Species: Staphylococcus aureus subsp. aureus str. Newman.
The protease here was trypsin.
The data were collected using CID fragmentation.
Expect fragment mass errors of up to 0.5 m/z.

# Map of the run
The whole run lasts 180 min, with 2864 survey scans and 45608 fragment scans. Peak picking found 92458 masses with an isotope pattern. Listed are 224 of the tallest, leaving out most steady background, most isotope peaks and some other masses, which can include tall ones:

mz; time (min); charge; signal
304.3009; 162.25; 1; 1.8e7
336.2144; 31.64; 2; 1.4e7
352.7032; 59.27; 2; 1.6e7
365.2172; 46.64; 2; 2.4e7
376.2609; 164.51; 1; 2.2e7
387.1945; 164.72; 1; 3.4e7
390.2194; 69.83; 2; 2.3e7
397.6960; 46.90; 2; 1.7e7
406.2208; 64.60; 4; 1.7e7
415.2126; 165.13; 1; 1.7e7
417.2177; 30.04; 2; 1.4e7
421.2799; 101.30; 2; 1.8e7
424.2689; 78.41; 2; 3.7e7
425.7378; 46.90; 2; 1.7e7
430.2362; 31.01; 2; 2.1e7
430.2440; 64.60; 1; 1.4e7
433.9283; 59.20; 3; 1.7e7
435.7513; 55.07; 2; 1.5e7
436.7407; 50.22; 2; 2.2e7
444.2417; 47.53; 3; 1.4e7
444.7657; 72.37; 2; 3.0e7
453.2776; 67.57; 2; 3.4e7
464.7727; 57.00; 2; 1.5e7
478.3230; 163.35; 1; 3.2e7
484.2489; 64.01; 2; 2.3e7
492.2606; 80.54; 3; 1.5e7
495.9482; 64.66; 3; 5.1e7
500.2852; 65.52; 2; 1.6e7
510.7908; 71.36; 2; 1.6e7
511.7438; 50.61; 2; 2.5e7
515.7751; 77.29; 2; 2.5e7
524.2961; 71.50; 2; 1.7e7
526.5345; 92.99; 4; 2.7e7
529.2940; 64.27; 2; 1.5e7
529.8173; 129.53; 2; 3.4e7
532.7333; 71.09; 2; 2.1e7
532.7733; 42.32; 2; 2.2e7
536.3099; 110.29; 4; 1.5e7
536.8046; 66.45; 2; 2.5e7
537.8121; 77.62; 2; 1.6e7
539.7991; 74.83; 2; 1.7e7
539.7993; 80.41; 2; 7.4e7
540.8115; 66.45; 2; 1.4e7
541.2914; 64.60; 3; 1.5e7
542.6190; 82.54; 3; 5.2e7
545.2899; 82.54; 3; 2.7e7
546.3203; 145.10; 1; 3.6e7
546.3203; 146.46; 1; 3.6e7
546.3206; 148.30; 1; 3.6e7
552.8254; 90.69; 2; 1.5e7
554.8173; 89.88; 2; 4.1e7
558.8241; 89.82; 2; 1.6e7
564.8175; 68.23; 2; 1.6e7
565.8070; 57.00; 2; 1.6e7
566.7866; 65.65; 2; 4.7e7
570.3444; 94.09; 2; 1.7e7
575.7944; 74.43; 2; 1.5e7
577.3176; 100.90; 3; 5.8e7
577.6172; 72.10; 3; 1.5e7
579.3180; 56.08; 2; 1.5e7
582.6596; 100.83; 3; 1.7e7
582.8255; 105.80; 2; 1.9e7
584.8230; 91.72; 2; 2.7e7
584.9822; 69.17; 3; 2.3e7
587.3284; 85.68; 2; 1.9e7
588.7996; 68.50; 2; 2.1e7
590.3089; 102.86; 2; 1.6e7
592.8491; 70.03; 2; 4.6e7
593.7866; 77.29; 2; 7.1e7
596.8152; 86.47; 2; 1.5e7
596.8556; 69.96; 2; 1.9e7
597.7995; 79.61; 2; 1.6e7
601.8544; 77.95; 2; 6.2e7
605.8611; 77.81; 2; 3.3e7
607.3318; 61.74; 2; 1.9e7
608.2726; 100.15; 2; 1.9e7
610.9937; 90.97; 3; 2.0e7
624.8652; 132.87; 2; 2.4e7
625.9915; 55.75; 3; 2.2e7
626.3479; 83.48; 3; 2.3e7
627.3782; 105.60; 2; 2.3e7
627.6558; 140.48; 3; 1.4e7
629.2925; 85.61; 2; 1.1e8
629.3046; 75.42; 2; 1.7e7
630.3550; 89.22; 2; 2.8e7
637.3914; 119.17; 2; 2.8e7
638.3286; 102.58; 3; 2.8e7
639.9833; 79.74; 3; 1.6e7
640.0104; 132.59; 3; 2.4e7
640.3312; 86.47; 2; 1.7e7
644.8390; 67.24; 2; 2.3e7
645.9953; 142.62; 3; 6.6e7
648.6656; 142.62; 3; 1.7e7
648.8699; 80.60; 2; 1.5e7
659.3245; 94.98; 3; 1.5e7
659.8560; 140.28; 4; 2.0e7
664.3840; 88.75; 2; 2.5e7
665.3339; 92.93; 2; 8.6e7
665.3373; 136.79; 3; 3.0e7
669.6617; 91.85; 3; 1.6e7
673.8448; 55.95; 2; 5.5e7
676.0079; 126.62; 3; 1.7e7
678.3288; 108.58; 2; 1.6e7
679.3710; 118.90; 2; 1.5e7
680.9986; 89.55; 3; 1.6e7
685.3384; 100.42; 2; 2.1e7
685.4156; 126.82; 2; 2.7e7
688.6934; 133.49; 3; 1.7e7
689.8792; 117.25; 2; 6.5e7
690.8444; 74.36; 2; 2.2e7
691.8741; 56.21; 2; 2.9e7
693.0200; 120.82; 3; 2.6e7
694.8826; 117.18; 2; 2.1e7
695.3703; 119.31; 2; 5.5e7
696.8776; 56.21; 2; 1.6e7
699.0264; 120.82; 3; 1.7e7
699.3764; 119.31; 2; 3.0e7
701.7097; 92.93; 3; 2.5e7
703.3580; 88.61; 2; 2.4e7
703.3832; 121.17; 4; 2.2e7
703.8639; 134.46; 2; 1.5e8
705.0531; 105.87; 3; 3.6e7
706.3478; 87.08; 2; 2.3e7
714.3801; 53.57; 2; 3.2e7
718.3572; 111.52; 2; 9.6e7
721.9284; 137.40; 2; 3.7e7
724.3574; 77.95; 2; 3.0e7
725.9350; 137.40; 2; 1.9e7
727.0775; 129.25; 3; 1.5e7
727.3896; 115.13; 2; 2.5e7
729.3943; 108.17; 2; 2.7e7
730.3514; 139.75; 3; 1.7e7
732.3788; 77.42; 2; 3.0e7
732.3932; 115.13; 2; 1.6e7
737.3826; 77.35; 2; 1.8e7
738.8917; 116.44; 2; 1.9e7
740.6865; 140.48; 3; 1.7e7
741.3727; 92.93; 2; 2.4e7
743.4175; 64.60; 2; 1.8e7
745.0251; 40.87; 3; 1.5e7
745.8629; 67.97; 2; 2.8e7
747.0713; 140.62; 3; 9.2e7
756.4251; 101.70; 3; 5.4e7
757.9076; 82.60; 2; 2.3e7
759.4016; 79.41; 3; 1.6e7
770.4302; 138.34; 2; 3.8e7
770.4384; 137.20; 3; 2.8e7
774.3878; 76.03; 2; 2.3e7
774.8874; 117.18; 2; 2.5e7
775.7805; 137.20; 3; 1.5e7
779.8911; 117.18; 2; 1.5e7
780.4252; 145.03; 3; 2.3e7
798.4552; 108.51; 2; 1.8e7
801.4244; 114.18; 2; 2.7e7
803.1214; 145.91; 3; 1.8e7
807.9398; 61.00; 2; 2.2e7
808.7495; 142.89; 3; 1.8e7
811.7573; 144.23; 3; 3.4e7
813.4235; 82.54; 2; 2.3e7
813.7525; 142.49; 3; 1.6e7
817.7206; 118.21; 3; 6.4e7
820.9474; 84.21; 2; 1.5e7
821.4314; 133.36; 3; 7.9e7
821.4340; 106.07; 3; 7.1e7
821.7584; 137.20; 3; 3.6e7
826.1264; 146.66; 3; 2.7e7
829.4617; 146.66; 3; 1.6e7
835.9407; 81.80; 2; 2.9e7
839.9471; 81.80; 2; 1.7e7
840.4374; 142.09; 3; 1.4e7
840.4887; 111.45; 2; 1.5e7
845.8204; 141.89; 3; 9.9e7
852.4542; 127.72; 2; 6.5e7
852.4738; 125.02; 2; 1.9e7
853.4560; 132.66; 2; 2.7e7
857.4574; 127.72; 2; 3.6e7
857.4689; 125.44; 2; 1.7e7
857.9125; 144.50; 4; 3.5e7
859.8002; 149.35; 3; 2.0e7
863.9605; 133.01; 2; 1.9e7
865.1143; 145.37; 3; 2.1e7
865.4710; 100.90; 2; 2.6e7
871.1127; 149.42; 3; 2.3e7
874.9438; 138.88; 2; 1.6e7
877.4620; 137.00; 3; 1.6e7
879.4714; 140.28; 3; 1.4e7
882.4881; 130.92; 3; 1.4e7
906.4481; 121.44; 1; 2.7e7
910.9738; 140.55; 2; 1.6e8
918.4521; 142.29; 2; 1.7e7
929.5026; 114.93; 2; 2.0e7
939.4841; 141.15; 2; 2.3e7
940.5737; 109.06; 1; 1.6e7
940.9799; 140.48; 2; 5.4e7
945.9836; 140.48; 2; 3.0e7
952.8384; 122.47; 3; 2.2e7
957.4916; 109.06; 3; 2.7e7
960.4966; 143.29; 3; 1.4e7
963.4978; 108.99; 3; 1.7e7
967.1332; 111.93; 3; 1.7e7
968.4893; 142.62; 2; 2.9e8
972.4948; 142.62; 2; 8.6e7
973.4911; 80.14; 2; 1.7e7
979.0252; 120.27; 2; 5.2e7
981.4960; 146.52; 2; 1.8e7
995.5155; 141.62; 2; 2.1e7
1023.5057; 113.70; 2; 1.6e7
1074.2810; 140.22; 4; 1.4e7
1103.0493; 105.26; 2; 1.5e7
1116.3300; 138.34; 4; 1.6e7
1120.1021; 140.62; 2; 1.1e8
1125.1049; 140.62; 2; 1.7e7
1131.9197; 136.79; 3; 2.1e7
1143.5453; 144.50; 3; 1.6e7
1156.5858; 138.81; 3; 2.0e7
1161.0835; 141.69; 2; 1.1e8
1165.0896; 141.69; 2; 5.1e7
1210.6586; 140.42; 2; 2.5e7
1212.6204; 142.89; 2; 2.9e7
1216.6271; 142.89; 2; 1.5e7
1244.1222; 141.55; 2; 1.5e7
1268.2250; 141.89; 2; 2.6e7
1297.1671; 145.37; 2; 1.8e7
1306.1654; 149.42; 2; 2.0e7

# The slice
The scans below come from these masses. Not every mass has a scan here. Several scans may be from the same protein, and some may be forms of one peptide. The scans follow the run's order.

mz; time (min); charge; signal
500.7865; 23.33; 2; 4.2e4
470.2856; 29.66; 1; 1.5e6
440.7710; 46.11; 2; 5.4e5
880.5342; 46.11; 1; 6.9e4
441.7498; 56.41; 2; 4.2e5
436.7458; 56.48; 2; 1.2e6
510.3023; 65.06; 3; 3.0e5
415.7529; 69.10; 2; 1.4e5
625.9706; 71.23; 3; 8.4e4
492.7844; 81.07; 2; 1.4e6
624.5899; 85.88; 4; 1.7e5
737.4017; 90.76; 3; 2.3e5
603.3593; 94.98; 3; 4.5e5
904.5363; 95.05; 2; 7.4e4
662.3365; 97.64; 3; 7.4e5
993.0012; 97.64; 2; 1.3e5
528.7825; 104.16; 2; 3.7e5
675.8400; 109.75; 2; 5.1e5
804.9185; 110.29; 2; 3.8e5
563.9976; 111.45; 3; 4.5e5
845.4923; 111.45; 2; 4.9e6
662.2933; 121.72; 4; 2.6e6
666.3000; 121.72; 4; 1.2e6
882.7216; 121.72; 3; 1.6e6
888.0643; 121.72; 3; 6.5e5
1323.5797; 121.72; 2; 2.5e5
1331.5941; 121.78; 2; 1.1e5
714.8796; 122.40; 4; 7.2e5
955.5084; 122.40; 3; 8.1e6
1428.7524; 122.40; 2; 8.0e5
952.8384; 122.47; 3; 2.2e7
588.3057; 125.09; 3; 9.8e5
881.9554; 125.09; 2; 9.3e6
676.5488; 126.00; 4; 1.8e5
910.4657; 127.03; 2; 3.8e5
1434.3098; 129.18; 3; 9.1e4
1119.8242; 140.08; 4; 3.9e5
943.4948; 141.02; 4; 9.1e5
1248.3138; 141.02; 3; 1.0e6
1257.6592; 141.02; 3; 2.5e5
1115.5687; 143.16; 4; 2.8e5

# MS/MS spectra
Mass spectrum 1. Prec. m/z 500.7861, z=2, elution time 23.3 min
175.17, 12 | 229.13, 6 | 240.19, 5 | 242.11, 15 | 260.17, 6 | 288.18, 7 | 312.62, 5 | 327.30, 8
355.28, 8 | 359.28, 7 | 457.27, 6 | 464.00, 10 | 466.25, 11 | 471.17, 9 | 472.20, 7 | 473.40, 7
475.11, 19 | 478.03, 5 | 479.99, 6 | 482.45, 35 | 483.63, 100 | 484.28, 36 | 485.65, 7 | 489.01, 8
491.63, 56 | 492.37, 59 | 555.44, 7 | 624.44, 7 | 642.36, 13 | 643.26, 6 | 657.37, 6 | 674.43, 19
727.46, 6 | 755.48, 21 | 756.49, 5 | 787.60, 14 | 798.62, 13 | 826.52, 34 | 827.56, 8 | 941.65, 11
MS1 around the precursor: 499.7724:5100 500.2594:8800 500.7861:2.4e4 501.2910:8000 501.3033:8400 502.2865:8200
Top candidate: (+57.02)-RLNNSLAR (0.80)
Source protein: Probable branched-chain-amino-acid aminotransferase (ilvE, P63512), if the peptide is right
Peak assignments: 175.17 y1; 359.28 y3; 674.43 y6; 787.60 y7; 327.30 b2; 555.44 b4; 642.36 b5; 755.48 b6; 826.52 b7; 229.13 y2-NH3; 657.37 y6-NH3; 624.44 b5-H2O; 727.46 a6; 798.62 a7; 491.63 precursor-H2O^2; 643.26 b5 13C; 756.49 b6 13C; 827.56 b7 13C

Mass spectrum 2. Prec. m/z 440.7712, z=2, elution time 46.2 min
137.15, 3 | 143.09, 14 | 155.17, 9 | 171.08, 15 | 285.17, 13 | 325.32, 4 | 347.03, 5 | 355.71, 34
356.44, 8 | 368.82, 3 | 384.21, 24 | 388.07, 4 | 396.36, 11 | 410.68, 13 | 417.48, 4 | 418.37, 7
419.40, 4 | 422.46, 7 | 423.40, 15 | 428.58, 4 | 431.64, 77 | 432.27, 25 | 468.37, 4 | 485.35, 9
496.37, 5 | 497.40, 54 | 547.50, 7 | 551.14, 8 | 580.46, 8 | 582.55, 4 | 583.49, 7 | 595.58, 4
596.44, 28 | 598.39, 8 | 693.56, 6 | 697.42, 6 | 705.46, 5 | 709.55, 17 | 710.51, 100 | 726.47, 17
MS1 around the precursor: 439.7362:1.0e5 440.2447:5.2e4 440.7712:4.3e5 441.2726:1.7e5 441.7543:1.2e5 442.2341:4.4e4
Top candidate: GLNVTIQK(+8.01) (0.99)
Source protein: CTP synthase (pyrG, A6QIX1)
Peak assignments: 155.17 y1; 396.36 y3; 497.40 y4; 596.44 y5; 710.51 y6; 355.71 y6^2; 171.08 b2; 285.17 b3; 384.21 b4; 485.35 b5; 598.39 b6; 726.47 b7; 137.15 y1-H2O; 468.37 b5-NH3; 580.46 b6-H2O; 143.09 a2; 431.64 precursor-H2O^2

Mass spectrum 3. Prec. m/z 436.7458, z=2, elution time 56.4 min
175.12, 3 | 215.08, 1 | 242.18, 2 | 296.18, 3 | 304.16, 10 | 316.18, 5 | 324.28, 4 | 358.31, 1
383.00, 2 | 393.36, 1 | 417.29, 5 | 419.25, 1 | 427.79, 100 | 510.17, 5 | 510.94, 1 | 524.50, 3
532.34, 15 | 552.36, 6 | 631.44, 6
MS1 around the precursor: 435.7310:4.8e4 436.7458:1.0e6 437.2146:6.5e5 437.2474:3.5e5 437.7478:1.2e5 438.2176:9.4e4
Top candidate: QLVDIER (0.50); else QLVDLER (0.50)
Source protein: Probable branched-chain-amino-acid aminotransferase (ilvE, P63512)
Peak assignments for the leading candidate: 175.12 y1; 304.16 y2; 417.29 y3; 532.34 y4; 631.44 y5; 316.18 y5^2; 242.18 b2; 324.28 b3-NH3; 552.36 b5-NH3; 427.79 precursor-H2O^2

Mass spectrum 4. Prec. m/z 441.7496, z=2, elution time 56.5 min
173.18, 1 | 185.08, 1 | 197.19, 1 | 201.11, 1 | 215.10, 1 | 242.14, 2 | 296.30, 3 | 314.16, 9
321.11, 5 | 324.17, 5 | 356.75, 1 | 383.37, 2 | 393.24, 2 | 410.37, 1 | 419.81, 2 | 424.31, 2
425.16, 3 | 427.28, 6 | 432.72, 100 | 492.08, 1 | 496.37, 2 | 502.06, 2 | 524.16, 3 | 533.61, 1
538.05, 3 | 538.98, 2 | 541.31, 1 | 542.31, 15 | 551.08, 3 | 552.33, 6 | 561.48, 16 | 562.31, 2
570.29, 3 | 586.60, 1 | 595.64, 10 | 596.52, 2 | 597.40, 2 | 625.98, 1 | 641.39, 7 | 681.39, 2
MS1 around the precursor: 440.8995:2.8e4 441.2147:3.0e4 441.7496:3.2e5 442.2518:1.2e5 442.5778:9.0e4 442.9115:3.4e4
Top candidate: QLVDIER(+10.01) (0.50); else QLVDLER(+10.01) (0.50)
Source protein: Probable branched-chain-amino-acid aminotransferase (ilvE, P63512)
Peak assignments for the leading candidate: 314.16 y2; 427.28 y3; 542.31 y4; 641.39 y5; 321.11 y5^2; 296.30 y2-H2O; 324.17 b3-NH3; 552.33 b5-NH3; 432.72 precursor-H2O^2

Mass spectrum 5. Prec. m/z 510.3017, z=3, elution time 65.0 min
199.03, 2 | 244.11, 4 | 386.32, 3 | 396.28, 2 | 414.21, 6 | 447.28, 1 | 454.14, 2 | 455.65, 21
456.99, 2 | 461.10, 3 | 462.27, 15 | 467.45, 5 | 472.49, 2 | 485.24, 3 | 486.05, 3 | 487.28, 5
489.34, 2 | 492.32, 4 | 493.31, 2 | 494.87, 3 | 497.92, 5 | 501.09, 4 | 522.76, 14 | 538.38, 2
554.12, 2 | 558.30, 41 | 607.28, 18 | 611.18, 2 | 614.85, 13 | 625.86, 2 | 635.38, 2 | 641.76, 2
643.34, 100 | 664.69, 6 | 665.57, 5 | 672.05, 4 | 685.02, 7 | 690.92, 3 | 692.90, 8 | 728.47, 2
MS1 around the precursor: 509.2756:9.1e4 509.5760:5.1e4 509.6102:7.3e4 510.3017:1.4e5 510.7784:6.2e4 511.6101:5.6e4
Top candidate: SGVGLAAPQINISK(+8.01)R(+10.01) (0.99)
Source protein: Peptide deformylase (def, P68826)
Peak assignments: 487.28 y8^2; 522.76 y9^2; 558.30 y10^2; 614.85 y11^2; 643.34 y12^2; 692.90 y13^2; 462.27 y13^3; 244.11 b3; 414.21 b5; 485.24 b6; 396.28 b5-H2O

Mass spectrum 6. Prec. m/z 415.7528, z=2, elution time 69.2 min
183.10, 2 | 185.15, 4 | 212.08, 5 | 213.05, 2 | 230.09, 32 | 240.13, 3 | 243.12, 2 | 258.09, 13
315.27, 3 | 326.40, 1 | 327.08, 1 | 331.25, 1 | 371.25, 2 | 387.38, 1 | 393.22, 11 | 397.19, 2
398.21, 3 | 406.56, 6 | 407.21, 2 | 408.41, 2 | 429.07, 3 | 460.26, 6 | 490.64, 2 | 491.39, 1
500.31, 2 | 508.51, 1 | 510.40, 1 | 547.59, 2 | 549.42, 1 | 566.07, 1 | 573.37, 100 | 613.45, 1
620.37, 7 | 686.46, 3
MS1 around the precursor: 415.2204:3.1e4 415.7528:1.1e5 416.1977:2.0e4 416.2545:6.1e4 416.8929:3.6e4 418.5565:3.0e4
Top candidate: (+57.02)-SIIELAK (0.80)
Source protein: Probable branched-chain-amino-acid aminotransferase (ilvE, P63512), if the peptide is right
Peak assignments: 331.25 y3; 460.26 y4; 573.37 y5; 686.46 y6; 258.09 b2; 371.25 b3; 500.31 b4; 240.13 b2-H2O; 230.09 a2

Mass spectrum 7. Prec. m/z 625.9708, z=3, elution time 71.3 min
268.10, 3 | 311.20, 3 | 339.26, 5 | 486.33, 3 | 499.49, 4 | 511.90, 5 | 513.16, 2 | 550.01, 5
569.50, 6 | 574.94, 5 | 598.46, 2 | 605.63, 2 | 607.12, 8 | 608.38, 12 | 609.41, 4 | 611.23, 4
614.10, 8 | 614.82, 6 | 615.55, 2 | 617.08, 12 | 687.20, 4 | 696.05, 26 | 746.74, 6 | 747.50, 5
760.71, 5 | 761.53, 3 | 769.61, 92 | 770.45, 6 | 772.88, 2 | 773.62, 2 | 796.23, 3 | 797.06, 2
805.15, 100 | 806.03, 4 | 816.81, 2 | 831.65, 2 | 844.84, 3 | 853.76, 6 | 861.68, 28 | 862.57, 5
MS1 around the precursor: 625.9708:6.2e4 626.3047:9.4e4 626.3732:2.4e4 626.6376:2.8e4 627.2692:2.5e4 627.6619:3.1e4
Top candidate: GPIAFEYTHINNNTER (0.99)
Source protein: 2-oxoglutarate dehydrogenase E1 component (odhA, A6QGW6)
Peak assignments: 550.01 y9^2; 696.05 y11^2; 769.61 y12^2; 805.15 y13^2; 861.68 y14^2; 268.10 b3; 339.26 b4; 486.33 b5

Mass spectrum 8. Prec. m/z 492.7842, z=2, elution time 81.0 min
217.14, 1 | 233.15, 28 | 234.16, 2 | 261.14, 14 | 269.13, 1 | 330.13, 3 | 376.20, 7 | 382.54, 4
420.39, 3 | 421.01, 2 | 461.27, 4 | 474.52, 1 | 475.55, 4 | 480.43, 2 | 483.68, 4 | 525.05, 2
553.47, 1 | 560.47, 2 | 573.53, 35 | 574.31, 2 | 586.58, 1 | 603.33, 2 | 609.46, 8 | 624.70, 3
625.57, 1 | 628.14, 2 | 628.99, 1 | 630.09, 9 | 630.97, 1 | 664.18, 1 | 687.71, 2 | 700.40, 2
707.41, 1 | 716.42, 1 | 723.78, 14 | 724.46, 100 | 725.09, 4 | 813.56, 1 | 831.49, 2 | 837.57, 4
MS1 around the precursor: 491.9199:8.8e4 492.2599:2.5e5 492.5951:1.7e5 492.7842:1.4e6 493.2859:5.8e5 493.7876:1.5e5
Top candidate: FIDINLNK(+8.01) (0.99)
Source protein: CTP synthase (pyrG, A6QIX1)
Peak assignments: 609.46 y5; 724.46 y6; 837.57 y7; 261.14 b2; 376.20 b3; 233.15 a2; 461.27 a4

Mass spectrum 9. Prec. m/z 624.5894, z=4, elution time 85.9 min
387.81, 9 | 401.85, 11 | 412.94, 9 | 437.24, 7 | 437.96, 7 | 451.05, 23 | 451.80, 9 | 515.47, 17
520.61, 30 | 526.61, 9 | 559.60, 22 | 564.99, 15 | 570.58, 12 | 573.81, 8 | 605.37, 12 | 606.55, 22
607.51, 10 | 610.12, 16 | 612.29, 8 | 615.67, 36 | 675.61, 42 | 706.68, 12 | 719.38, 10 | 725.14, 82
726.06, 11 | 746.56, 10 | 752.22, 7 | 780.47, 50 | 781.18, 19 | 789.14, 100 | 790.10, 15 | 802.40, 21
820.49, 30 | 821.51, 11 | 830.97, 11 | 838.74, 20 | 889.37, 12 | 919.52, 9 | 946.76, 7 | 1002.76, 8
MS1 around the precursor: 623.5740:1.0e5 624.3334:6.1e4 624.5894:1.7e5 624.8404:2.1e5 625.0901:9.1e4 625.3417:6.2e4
Top candidate: RGDYLGGTVQVIPHITNEIKER (0.99)
Source protein: CTP synthase (pyrG, A6QIX1)
Peak assignments: 570.58 y9^2; 675.61 y11^2; 725.14 y12^2; 789.14 y13^2; 526.61 y13^3; 838.74 y14^2; 559.60 y14^3; 612.29 y16^3; 605.37 b5; 719.38 b7; 820.49 b8; 919.52 b9; 573.81 b11^2; 802.40 b8-H2O; 564.99 b11-H2O^2; 889.37 y7 or y15^2; 1002.76 y18^2 or y8; 821.51 b8 13C

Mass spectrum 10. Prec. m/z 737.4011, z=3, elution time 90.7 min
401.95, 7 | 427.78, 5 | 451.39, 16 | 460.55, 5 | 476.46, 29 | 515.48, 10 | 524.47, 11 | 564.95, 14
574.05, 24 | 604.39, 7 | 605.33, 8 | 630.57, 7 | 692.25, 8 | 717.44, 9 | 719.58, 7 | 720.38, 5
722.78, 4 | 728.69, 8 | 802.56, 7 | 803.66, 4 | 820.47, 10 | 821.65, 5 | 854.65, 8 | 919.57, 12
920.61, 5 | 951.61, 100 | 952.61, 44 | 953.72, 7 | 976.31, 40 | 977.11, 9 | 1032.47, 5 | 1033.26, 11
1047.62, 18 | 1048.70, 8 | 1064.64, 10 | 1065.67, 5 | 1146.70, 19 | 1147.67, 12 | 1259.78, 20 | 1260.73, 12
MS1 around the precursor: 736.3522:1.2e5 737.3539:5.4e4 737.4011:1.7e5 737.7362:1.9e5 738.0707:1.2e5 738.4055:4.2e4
Against scan 9, the neutral mass is about 285.15 Da lighter. Shared peaks include that scan's b5, b7, b8 and b9. Moved by the same mass, divided by the ion's charge: scan 9's y9^2 to 427.78 (y7^2 here).
Top candidate: RGDYLGGTVQVIPHITNEIK (0.99)
Source protein: CTP synthase (pyrG, A6QIX1)
Peak assignments: 604.39 y5; 717.44 y6; 427.78 y7^2; 951.61 y8; 476.46 y8^2; 1064.64 y9; 605.33 b5; 719.58 b7; 820.47 b8; 919.57 b9; 460.55 b9^2; 1047.62 b10; 524.47 b10^2; 1146.70 b11; 1259.78 b12; 630.57 b12^2; 976.31 b18^2; 802.56 b8-H2O; 515.48 b10-H2O^2; 564.95 b11-H2O^2; 574.05 b11^2 or y16^3; 854.65 y7 or b16^2; 821.65 b8 13C; 920.61 b9 13C; 952.61 y8 13C; 1048.70 b10 13C; 1065.67 y9 13C; 1147.67 b11 13C; 1260.73 b12 13C

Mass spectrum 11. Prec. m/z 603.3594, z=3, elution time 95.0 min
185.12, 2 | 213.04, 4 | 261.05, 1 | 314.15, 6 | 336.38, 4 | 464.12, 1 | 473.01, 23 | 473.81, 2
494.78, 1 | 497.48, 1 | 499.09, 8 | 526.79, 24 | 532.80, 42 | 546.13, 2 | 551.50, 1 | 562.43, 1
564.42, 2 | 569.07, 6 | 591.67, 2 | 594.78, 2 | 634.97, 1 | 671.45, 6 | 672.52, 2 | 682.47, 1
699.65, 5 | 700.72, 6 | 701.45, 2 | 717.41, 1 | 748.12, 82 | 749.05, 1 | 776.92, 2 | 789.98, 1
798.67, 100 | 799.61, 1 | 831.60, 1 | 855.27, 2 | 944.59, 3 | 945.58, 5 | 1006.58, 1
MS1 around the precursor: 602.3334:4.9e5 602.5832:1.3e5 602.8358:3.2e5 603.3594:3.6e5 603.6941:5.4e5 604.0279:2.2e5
Top candidate: VITPELNGSILPGITRK (0.90)
Source protein: Probable branched-chain-amino-acid aminotransferase (ilvE, P63512)
Peak assignments: 671.45 y6; 336.38 y6^2; 699.65 y13^2; 748.12 y14^2; 499.09 y14^3; 798.67 y15^2; 532.80 y15^3; 213.04 b2; 314.15 b3; 526.79 y15-H2O^3; 672.52 y6 13C

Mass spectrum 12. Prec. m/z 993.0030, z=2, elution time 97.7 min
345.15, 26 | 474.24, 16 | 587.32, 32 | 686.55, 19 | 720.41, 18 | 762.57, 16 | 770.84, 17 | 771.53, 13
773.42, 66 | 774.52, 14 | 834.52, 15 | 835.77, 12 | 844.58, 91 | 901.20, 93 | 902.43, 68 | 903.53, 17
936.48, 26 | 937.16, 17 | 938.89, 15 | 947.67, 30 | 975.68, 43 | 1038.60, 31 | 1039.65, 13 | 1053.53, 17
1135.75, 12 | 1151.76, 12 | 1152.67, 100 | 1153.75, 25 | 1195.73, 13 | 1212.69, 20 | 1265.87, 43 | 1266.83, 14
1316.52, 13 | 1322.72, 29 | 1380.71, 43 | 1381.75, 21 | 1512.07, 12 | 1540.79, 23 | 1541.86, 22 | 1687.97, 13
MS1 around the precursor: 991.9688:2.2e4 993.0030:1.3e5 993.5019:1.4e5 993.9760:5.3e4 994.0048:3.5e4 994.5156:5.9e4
Top candidate: IALFC(+57.02)DINK(+8.01)ESVIEC(+57.02)R(+10.01) (0.99)
Source protein: CTP synthase (pyrG, A6QIX1)
Peak assignments: 345.15 y2; 474.24 y3; 587.32 y4; 686.55 y5; 773.42 y6; 1038.60 y8; 1152.67 y9; 1265.87 y10; 1380.71 y11; 1540.79 y12; 770.84 y12^2; 1687.97 y13; 844.58 y13^2; 936.48 y15^2; 720.41 b6; 947.67 b8; 1212.69 b10; 1195.73 b10-NH3; 901.20 y14^2 or b15^2; 774.52 y6 13C; 1039.65 y8 13C; 1153.75 y9 13C; 1266.83 y10 13C; 1541.86 y12 13C

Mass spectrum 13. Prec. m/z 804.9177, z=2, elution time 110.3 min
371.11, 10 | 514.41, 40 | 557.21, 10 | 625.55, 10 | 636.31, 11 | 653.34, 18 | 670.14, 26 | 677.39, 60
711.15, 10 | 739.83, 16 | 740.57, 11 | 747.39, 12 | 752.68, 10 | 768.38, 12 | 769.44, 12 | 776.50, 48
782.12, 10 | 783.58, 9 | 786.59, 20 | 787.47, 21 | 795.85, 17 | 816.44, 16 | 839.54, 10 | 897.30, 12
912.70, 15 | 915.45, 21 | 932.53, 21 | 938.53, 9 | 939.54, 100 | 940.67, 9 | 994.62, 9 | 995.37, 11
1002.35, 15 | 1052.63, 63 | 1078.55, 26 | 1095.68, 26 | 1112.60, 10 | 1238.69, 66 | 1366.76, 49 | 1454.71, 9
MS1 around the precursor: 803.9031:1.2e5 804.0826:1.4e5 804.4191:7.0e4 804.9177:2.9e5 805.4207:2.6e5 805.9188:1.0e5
Top candidate: NQGAWLYVYPYVK(+8.01) (0.99)
Source protein: 2-oxoglutarate dehydrogenase E1 component (odhA, A6QGW6)
Peak assignments: 514.41 y4; 677.39 y5; 776.50 y6; 939.54 y7; 1052.63 y8; 1238.69 y9; 1366.76 y11; 371.11 b4; 557.21 b5; 932.53 b8; 1095.68 b9; 1454.71 b12; 653.34 b6-NH3; 816.44 b7-NH3; 915.45 b8-NH3; 1078.55 b9-NH3; 795.85 precursor-H2O^2; 940.67 y7 13C

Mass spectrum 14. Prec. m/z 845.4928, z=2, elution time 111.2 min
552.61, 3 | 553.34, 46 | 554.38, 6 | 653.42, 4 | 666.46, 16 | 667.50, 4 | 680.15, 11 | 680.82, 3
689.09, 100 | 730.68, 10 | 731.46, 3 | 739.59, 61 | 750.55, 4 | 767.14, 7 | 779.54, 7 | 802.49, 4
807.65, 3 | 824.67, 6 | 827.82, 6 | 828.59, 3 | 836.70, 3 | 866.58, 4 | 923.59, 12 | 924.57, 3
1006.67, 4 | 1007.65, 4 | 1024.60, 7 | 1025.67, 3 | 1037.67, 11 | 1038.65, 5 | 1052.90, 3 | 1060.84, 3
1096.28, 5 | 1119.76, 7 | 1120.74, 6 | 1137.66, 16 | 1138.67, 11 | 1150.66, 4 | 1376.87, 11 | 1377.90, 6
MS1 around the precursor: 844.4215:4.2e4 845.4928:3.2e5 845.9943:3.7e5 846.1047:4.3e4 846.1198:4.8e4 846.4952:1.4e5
Relative to scan 11, the neutral mass is about 118.09 Da lighter. Shifted by that mass, divided by the ion's charge: scan 11's y6 to 553.34 (y5 here), y14^2 to 689.09 (y13^2 here), y15^2 to 739.59 (y14^2 here).
Top candidate: VITPELNGSILPGITR(+10.01) (0.99)
Source protein: Probable branched-chain-amino-acid aminotransferase (ilvE, P63512)
Peak assignments: 553.34 y5; 666.46 y6; 779.54 y7; 866.58 y8; 923.59 y9; 1037.67 y10; 1150.66 y11; 1376.87 y13; 689.09 y13^2; 739.59 y14^2; 653.42 b6; 1024.60 b10; 1137.66 b11; 680.15 y13-H2O^2; 730.68 y14-H2O^2; 750.55 b7-NH3; 1006.67 b10-H2O; 1119.76 b11-H2O; 836.70 precursor-H2O^2; 554.38 y5 13C; 667.50 y6 13C; 924.57 y9 13C; 1025.67 b10 13C; 1038.65 y10 13C; 1138.67 b11 13C; 1377.90 y13 13C

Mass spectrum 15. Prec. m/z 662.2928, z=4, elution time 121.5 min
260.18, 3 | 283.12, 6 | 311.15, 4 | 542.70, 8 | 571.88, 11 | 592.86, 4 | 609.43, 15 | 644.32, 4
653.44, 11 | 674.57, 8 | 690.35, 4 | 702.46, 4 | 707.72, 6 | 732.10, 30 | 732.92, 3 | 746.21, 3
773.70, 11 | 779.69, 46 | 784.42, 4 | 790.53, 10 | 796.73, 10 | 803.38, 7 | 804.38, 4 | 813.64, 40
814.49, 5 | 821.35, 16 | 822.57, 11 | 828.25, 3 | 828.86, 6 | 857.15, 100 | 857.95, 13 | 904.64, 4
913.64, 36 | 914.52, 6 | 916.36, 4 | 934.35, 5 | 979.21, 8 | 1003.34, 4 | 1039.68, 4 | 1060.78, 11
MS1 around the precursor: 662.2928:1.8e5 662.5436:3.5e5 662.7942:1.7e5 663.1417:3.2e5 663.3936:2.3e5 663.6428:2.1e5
Top candidate: YFTDYMLSYDYDADKGWHDLK (0.99)
Source protein: Probable branched-chain-amino-acid aminotransferase (ilvE, P63512)
Peak assignments: 260.18 y2; 674.57 y11^2; 813.64 y13^2; 542.70 y13^3; 857.15 y14^2; 571.88 y14^3; 913.64 y15^2; 609.43 y15^3; 979.21 y16^2; 653.44 y16^3; 1060.78 y17^2; 779.69 y19^3; 311.15 b2; 690.35 b5; 821.35 b6; 934.35 b7; 796.73 b19^3; 803.38 b6-H2O; 916.36 b7-H2O; 1003.34 b8-H2O; 790.53 b19-H2O^3; 283.12 a2; 732.10 y12^2 or b11^2; 773.70 y19-H2O^3 or y19-NH3^3; 804.38 b6-H2O 13C

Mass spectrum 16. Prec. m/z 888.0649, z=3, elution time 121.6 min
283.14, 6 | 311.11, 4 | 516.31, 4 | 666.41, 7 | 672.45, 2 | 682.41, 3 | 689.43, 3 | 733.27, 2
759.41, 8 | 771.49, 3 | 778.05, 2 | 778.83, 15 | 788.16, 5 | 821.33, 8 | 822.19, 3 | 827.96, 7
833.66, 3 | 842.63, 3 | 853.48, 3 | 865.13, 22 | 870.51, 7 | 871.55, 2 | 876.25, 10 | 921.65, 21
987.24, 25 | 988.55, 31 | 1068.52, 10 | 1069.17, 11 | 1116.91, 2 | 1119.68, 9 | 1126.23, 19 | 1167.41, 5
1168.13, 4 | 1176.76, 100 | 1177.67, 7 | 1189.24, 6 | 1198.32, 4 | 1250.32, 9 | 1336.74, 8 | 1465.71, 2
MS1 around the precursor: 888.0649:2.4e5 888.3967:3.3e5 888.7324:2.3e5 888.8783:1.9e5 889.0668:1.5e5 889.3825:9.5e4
Against scan 15, the neutral mass is about 16.03 Da heavier. Shared peaks include scan 15's b2. Moved by the same mass, divided by the ion's charge: scan 15's y11^2 to 682.41, y14^2 to 865.13, y15^2 to 921.65, y16^2 to 987.24.
Top candidate: YFTDYMLSYDYDADK(+8.01)GWHDLK(+8.01) (0.90)
Source protein: Probable branched-chain-amino-acid aminotransferase (ilvE, P63512)
Peak assignments: 682.41 y11^2; 865.13 y14^2; 921.65 y15^2; 987.24 y16^2; 1126.23 y18^2; 1176.76 y19^2; 1250.32 y20^2; 311.11 b2; 1198.32 b19^2; 689.43 y5-NH3; 778.83 y19-H2O^3; 283.14 a2; 1068.52 y17^2 or y9-NH3

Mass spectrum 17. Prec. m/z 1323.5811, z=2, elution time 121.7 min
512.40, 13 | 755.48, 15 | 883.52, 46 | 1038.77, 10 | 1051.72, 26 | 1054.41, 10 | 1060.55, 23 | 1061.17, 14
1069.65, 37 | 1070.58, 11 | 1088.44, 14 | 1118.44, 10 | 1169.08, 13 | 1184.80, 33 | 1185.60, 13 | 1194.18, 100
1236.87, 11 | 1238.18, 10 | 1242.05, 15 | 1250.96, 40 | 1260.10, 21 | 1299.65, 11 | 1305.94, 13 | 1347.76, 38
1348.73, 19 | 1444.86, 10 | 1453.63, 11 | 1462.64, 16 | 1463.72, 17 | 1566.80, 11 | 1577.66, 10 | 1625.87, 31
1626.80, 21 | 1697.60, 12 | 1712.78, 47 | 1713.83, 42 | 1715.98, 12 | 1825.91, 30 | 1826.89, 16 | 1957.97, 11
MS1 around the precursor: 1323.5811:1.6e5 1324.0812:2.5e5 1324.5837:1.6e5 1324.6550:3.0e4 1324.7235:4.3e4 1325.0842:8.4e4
Top candidate: YFTDYMLSYDYDADKGWHDLK (0.99)
Source protein: Probable branched-chain-amino-acid aminotransferase (ilvE, P63512)
Peak assignments: 512.40 y4; 755.48 y6; 883.52 y7; 1069.65 y9; 1184.80 y10; 1347.76 y11; 1625.87 y13; 1712.78 y14; 1825.91 y15; 1060.55 y17^2; 1118.44 y18^2; 1299.65 b10; 1577.66 b12; 1194.18 b19^2; 1250.96 b20^2; 1051.72 y9-H2O or y17-H2O^2; 1444.86 b11-H2O or y12-H2O; 1462.64 b11 or y12; 1070.58 y9 13C; 1185.60 y10 13C; 1348.73 y11 13C; 1626.80 y13 13C; 1713.83 y14 13C; 1826.89 y15 13C

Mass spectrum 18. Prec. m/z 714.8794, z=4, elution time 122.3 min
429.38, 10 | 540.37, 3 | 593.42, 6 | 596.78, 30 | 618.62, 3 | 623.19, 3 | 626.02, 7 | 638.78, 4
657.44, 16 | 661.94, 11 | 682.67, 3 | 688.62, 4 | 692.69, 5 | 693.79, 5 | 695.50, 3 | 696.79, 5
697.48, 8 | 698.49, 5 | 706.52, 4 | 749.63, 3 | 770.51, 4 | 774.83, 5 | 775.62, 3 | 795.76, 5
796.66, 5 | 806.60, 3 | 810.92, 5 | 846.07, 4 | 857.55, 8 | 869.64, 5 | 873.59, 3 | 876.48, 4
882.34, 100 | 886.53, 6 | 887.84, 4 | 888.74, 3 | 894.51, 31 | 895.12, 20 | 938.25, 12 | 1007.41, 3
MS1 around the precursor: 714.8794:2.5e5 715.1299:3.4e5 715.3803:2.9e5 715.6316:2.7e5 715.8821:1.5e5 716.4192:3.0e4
Top candidate: IVPYGPIEISPAAQGVHYGQSVFEGLK (0.90)
Source protein: Probable branched-chain-amino-acid aminotransferase (ilvE, P63512)
Peak assignments: 593.42 y5; 846.07 y16^2; 894.51 y17^2; 596.78 y17^3; 882.34 y25^3; 869.64 b8; 429.38 y4-NH3; 938.25 y18^2 or b18-H2O^2

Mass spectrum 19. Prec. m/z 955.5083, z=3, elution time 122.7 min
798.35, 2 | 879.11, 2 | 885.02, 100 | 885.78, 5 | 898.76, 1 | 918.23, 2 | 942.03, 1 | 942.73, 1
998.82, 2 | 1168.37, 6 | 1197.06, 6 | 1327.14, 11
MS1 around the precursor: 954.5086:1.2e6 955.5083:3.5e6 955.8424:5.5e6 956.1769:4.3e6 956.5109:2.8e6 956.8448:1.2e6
Top candidate: IVPYGPIEISPAAQGVHYGQSVFEGLK(+8.01) (0.60)
Source protein: Probable branched-chain-amino-acid aminotransferase (ilvE, P63512), if the peptide is right
Peak assignments: 998.82 y19^2; 1168.37 y22^2; 1327.14 y25^2; 885.02 y25^3

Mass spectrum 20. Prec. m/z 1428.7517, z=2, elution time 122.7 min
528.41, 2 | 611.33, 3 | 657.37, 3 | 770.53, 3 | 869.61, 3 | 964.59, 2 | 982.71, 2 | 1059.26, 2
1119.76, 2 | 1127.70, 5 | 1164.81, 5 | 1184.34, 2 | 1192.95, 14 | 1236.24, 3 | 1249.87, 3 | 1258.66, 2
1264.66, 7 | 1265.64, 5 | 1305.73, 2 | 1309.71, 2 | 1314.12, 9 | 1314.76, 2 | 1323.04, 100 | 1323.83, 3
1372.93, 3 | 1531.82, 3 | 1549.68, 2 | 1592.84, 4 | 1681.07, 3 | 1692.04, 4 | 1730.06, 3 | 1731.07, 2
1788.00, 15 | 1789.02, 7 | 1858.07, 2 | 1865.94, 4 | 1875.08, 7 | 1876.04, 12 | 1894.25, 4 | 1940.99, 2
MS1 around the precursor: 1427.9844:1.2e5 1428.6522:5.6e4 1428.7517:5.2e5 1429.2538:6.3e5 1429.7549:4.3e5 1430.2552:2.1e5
Top candidate: IVPYGPIEISPAAQGVHYGQSVFEGLK (0.90)
Source protein: Probable branched-chain-amino-acid aminotransferase (ilvE, P63512)
Peak assignments: 1127.70 y10; 1264.66 y11; 1788.00 y17; 1059.26 y20^2; 1192.95 y23^2; 1323.04 y25^2; 869.61 b8; 982.71 b9; 1592.84 b16; 1730.06 b17; 1531.82 y14-NH3; 1858.07 y18-NH3; 1314.12 y25-H2O^2; 1876.04 b18-NH3; 1265.64 y11 13C; 1731.07 b17 13C; 1789.02 y17 13C

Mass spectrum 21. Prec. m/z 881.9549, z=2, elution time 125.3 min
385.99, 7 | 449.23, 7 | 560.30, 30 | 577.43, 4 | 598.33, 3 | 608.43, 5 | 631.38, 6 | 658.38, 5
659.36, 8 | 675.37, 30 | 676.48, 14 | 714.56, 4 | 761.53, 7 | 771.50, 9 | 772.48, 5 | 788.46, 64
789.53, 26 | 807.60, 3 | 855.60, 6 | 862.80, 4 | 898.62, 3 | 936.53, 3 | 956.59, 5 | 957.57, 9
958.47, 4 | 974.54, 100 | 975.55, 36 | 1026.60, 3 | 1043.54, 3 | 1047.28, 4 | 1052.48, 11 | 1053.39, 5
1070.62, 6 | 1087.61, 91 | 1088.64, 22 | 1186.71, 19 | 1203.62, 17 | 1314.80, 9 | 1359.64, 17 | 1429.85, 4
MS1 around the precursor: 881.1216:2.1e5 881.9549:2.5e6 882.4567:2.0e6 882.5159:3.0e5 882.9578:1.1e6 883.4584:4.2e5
Top candidate: LGYDQVLWLDGVEQK (0.99)
Source protein: Probable branched-chain-amino-acid aminotransferase (ilvE, P63512)
Peak assignments: 560.30 y5; 675.37 y6; 788.46 y7; 974.54 y8; 1087.61 y9; 1186.71 y10; 1314.80 y11; 1429.85 y12; 449.23 b4; 577.43 b5; 1088.64 b9; 1203.62 b10; 1359.64 b12; 956.59 y8-H2O; 659.36 b6-NH3; 957.57 b8-H2O; 761.53 a7; 771.50 b7-H2O or y7-NH3

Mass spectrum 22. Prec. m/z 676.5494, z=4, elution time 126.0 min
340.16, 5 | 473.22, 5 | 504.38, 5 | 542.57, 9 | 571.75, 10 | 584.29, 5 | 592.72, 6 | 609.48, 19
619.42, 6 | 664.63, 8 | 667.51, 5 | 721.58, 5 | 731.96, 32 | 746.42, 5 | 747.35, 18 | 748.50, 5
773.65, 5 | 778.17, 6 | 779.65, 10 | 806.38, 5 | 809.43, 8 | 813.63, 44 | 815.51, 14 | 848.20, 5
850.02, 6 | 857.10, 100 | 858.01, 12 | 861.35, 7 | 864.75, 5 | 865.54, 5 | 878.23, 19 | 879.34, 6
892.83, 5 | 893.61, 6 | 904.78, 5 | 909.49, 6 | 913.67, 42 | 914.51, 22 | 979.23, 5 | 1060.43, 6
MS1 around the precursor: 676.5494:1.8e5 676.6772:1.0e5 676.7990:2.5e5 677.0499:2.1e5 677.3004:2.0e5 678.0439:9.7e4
Top candidate: (+57.02)-YFTDYMLSYDYDADKGWHDLK (0.35)
Source protein: Probable branched-chain-amino-acid aminotransferase (ilvE, P63512), if the peptide is right
Peak assignments: 731.96 y12^2; 813.63 y13^2; 857.10 y14^2; 571.75 y14^3; 913.67 y15^2; 609.48 y15^3; 979.23 y16^2; 779.65 y19^3; 584.29 b4; 747.35 b5; 878.23 b6; 815.51 b19^3; 865.54 y7-H2O; 340.16 a2; 748.50 b5 13C; 879.34 b6 13C

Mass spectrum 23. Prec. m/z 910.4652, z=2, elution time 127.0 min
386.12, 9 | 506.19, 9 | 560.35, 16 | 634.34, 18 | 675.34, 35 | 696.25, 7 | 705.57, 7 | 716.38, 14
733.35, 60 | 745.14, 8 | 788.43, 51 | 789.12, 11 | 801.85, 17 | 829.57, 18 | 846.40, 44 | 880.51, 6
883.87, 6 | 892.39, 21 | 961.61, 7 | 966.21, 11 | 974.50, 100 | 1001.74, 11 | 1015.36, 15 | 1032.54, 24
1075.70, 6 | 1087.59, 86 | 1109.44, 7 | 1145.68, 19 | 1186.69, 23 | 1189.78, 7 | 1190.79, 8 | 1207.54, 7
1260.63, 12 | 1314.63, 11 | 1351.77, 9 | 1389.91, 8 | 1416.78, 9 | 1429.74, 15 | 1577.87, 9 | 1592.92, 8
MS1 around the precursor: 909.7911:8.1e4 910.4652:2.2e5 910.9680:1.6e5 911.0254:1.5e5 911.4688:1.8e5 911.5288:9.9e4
Against scan 21, this peptide measures about 57.02 Da heavier. Shared peaks include that scan's y5, y6, y7, y8, y9, y10, y11 and y12. Moved by the same mass: scan 21's b4 to 506.19, b5 to 634.34, b9 to 1145.68, b10 to 1260.63, b12 to 1416.78.
Top candidate: (+57.02)-LGYDQVLWLDGVEQK (0.70)
Source protein: Probable branched-chain-amino-acid aminotransferase (ilvE, P63512), if the peptide is right
Peak assignments: 560.35 y5; 675.34 y6; 788.43 y7; 974.50 y8; 1087.59 y9; 1186.69 y10; 1314.63 y11; 1429.74 y12; 1592.92 y13; 506.19 b4; 634.34 b5; 733.35 b6; 846.40 b7; 1032.54 b8; 1145.68 b9; 1260.63 b10; 1416.78 b12; 716.38 b6-NH3; 705.57 a6

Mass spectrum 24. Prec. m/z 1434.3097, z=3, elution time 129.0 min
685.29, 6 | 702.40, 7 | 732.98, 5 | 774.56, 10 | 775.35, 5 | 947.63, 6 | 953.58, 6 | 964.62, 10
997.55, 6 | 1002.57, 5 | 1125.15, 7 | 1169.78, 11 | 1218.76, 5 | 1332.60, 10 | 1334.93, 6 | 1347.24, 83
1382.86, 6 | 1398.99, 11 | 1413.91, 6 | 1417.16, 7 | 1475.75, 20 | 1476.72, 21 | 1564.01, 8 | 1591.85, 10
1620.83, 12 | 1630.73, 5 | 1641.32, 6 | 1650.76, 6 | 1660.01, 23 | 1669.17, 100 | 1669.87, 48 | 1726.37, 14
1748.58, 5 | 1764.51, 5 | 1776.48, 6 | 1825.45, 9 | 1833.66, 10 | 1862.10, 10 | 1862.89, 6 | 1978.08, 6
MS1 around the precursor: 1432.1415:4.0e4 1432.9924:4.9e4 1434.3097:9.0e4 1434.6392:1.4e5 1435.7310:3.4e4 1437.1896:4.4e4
Top candidate: FDPYLNVDPGTMSPYQHGEVFVTDDGAETDLDLGHYER via the M+1 peak (0.85)
Source protein: CTP synthase (pyrG, A6QIX1)
Peak assignments: 774.56 y6; 1002.57 y8; 1218.76 y10; 1475.75 y13; 953.58 y17^2; 1169.78 y21^2; 1591.85 y28^2; 1669.17 y30^2; 1726.37 y31^2; 964.62 b8; 1660.01 y30-H2O^2; 1332.60 b12-H2O; 1669.87 a15

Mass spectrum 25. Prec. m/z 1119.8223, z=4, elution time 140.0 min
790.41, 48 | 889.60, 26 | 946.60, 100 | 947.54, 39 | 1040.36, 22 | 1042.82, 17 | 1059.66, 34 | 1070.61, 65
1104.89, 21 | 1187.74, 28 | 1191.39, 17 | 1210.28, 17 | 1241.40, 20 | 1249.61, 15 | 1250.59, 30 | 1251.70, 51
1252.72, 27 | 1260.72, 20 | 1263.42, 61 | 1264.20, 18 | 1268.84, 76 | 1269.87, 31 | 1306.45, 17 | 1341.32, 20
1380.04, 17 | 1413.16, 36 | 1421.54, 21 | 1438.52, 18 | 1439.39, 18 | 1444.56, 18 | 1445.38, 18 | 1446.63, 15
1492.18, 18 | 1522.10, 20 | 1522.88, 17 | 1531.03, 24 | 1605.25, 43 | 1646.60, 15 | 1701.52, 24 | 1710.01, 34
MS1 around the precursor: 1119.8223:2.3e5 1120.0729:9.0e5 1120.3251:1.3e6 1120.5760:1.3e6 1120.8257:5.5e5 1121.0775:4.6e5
Top candidate: QLVDIERDWIPEGEGQSLYIRPFVFATEGALGVGASHQYK (0.45); else QLVDLERDWIPEGEGQSLYIRPFVFATEGALGVGASHQYK (0.45)
Source protein: Probable branched-chain-amino-acid aminotransferase (ilvE, P63512)
Peak assignments for the leading candidate: 790.41 y7; 889.60 y8; 946.60 y9; 1059.66 y10; 1187.74 y12; 1306.45 y24^2; 1492.18 y28^2; 1605.25 y30^2; 1070.61 y30^3; 1260.72 y34^3; 1268.84 b10; 1249.61 b21^2; 1421.54 b24^2; 1251.70 b10-NH3; 1341.32 y36^3 or b37-H2O^3; 947.54 y9 13C; 1252.72 b10-NH3 13C; 1269.87 b10 13C

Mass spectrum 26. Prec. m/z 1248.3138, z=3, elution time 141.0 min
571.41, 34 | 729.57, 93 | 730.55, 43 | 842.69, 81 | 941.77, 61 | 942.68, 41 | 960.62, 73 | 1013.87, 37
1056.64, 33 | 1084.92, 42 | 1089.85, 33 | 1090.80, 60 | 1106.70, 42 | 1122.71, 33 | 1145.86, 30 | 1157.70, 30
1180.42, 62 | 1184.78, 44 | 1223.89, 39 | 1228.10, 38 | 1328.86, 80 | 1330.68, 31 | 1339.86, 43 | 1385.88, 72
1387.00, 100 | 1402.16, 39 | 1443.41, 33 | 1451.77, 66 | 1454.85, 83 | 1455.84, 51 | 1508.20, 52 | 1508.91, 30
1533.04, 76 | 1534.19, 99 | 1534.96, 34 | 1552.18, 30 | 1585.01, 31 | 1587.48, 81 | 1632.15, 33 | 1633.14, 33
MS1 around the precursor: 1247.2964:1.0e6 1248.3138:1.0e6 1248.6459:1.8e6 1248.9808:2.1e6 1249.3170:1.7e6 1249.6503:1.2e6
Top candidate: RVSIDELFESYDKGELTEVFGSGTAAVISPVGTLR (0.90)
Source protein: Probable branched-chain-amino-acid aminotransferase (ilvE, P63512)
Peak assignments: 729.57 y7; 842.69 y8; 941.77 y9; 1184.78 y12; 1328.86 y14; 1385.88 y15; 1533.04 y16; 1632.15 y17; 571.41 b5; 960.62 b8; 1339.86 b11; 1454.85 b12; 1056.64 b18^2; 1330.68 b24^2; 1402.16 b26^2; 1508.20 b28^2; 730.55 y7 13C; 942.68 y9 13C; 1455.84 b12 13C; 1633.14 y17 13C

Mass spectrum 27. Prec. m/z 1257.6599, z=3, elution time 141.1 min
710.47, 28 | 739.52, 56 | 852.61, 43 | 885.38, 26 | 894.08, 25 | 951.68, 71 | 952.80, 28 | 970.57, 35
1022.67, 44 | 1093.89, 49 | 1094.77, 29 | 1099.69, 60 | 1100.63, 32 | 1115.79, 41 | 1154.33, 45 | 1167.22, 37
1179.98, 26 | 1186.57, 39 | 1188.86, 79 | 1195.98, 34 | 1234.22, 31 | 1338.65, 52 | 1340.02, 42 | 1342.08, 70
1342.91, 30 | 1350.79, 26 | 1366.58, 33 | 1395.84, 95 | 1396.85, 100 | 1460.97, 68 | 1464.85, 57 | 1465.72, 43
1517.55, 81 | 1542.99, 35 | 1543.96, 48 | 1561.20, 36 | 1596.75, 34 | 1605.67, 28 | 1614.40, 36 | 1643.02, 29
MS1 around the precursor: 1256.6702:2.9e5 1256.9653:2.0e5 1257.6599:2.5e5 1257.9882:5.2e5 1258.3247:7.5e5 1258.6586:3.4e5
Top candidate: R(+10.01)VSIDELFESYDK(+8.01)GELTEVFGSGTAAVISPVGTLR(+10.01) (0.90)
Source protein: Probable branched-chain-amino-acid aminotransferase (ilvE, P63512)
Peak assignments: 739.52 y7; 852.61 y8; 951.68 y9; 1022.67 y10; 1093.89 y11; 1395.84 y15; 1542.99 y16; 1154.33 y23^2; 710.47 b6; 970.57 b8; 1099.69 b9; 1186.57 b10; 1464.85 b12; 894.08 b15^2; 1188.86 b20^2; 1340.02 b24^2; 1179.98 b20-H2O^2 or b20-NH3^2; 952.80 y9 13C; 1094.77 y11 13C; 1100.63 b9 13C; 1396.85 y15 13C; 1465.72 b12 13C

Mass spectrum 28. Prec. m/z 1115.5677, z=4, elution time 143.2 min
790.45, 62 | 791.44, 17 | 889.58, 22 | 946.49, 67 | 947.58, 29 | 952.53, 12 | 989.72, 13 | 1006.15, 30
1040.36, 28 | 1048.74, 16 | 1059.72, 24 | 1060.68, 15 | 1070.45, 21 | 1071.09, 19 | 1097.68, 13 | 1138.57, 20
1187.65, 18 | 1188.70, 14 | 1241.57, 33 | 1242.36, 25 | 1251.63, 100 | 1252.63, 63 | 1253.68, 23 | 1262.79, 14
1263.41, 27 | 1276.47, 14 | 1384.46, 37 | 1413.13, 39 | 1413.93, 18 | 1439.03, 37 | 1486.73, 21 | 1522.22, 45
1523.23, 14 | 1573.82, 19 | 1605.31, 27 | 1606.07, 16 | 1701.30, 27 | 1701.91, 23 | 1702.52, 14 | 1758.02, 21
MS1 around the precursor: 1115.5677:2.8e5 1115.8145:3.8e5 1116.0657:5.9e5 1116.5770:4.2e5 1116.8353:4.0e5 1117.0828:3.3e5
Top candidate: (-17.03)-QLVDIERDWIPEGEGQSLYIRPFVFATEGALGVGASHQYK (0.45); else (-17.03)-QLVDLERDWIPEGEGQSLYIRPFVFATEGALGVGASHQYK (0.45)
Source protein: Probable branched-chain-amino-acid aminotransferase (ilvE, P63512)
Peak assignments for the leading candidate: 790.45 y7; 889.58 y8; 946.49 y9; 1187.65 y12; 1262.79 y23^2; 1070.45 y30^3; 952.53 b8; 1138.57 b9; 1251.63 b10; 1241.57 b21^2; 1413.13 b24^2; 1486.73 b25^2; 1522.22 b26^2; 1048.74 b27^3; 1701.30 b30^2; 1384.46 b38^3; 1059.72 y10 or y20-NH3^2; 791.44 y7 13C; 947.58 y9 13C; 1188.70 y12 13C; 1252.63 b10 13C

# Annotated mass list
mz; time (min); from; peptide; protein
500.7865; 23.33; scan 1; (+57.02)-RLNNSLAR (uncertain); ilvE, if the peptide is right
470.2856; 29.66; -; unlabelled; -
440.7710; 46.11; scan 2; GLNVTIQK(+8.01); pyrG
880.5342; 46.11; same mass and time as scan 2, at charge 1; GLNVTIQK(+8.01); pyrG
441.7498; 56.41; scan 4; QLVDIER(+10.01) (I or L uncertain); ilvE
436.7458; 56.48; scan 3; QLVDIER (I or L uncertain); ilvE
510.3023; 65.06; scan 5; SGVGLAAPQINISK(+8.01)R(+10.01); def
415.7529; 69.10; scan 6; (+57.02)-SIIELAK (uncertain); ilvE, if the peptide is right
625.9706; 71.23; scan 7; GPIAFEYTHINNNTER; odhA
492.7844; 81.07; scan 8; FIDINLNK(+8.01); pyrG
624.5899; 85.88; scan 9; RGDYLGGTVQVIPHITNEIKER; pyrG
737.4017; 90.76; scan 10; RGDYLGGTVQVIPHITNEIK; pyrG
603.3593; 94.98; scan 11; VITPELNGSILPGITRK; ilvE
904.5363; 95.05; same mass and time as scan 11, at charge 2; VITPELNGSILPGITRK; ilvE
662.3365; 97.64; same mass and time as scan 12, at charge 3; IALFC(+57.02)DINK(+8.01)ESVIEC(+57.02)R(+10.01); pyrG
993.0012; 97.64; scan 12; IALFC(+57.02)DINK(+8.01)ESVIEC(+57.02)R(+10.01); pyrG
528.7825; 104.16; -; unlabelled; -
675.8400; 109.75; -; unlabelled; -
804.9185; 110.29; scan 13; NQGAWLYVYPYVK(+8.01); odhA
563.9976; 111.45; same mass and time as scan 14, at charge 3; VITPELNGSILPGITR(+10.01); ilvE
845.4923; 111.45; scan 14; VITPELNGSILPGITR(+10.01); ilvE
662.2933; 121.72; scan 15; YFTDYMLSYDYDADKGWHDLK; ilvE
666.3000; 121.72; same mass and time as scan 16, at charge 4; YFTDYMLSYDYDADK(+8.01)GWHDLK(+8.01); ilvE
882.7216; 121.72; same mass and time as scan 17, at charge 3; YFTDYMLSYDYDADKGWHDLK; ilvE
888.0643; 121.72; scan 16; YFTDYMLSYDYDADK(+8.01)GWHDLK(+8.01); ilvE
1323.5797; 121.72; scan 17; YFTDYMLSYDYDADKGWHDLK; ilvE
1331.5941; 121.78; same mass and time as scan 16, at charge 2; YFTDYMLSYDYDADK(+8.01)GWHDLK(+8.01); ilvE
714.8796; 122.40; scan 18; IVPYGPIEISPAAQGVHYGQSVFEGLK; ilvE
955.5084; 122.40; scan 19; IVPYGPIEISPAAQGVHYGQSVFEGLK(+8.01) (uncertain); ilvE, if the peptide is right
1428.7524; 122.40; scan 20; IVPYGPIEISPAAQGVHYGQSVFEGLK; ilvE
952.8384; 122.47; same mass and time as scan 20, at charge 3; IVPYGPIEISPAAQGVHYGQSVFEGLK; ilvE
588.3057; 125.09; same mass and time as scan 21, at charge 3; LGYDQVLWLDGVEQK; ilvE
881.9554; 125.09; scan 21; LGYDQVLWLDGVEQK; ilvE
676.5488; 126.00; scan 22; (+57.02)-YFTDYMLSYDYDADKGWHDLK (only a guess); ilvE, if the peptide is right
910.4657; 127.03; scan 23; (+57.02)-LGYDQVLWLDGVEQK (uncertain); ilvE, if the peptide is right
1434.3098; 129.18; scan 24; FDPYLNVDPGTMSPYQHGEVFVTDDGAETDLDLGHYER via the M+1 peak; pyrG
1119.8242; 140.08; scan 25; QLVDIERDWIPEGEGQSLYIRPFVFATEGALGVGASHQYK (I or L uncertain); ilvE
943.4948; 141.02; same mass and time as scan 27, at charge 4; R(+10.01)VSIDELFESYDK(+8.01)GELTEVFGSGTAAVISPVGTLR(+10.01); ilvE
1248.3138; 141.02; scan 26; RVSIDELFESYDKGELTEVFGSGTAAVISPVGTLR; ilvE
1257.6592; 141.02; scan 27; R(+10.01)VSIDELFESYDK(+8.01)GELTEVFGSGTAAVISPVGTLR(+10.01); ilvE
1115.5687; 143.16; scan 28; (-17.03)-QLVDIERDWIPEGEGQSLYIRPFVFATEGALGVGASHQYK (I or L uncertain); ilvE

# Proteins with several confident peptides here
- Scans 2, 8, 9, 10, 12 and 24: 6 peptides of CTP synthase (pyrG, A6QIX1). These scans cover residues 32-85, 104-125 and 225-240 of its 536 residues.
- Scans 3, 4, 11, 14, 15, 16, 17, 18, 20, 21, 25, 26, 27 and 28: 8 peptides of Probable branched-chain-amino-acid aminotransferase (ilvE, P63512). These scans cover residues 27-74, 117-156, 214-228, 246-262 and 279-313 of its 358 residues. Scans 1, 6, 19, 22 and 23 may belong here too.
- Scans 7 and 13: 2 peptides of 2-oxoglutarate dehydrogenase E1 component (odhA, A6QGW6). These scans cover residues 147-162 and 877-889 of its 932 residues.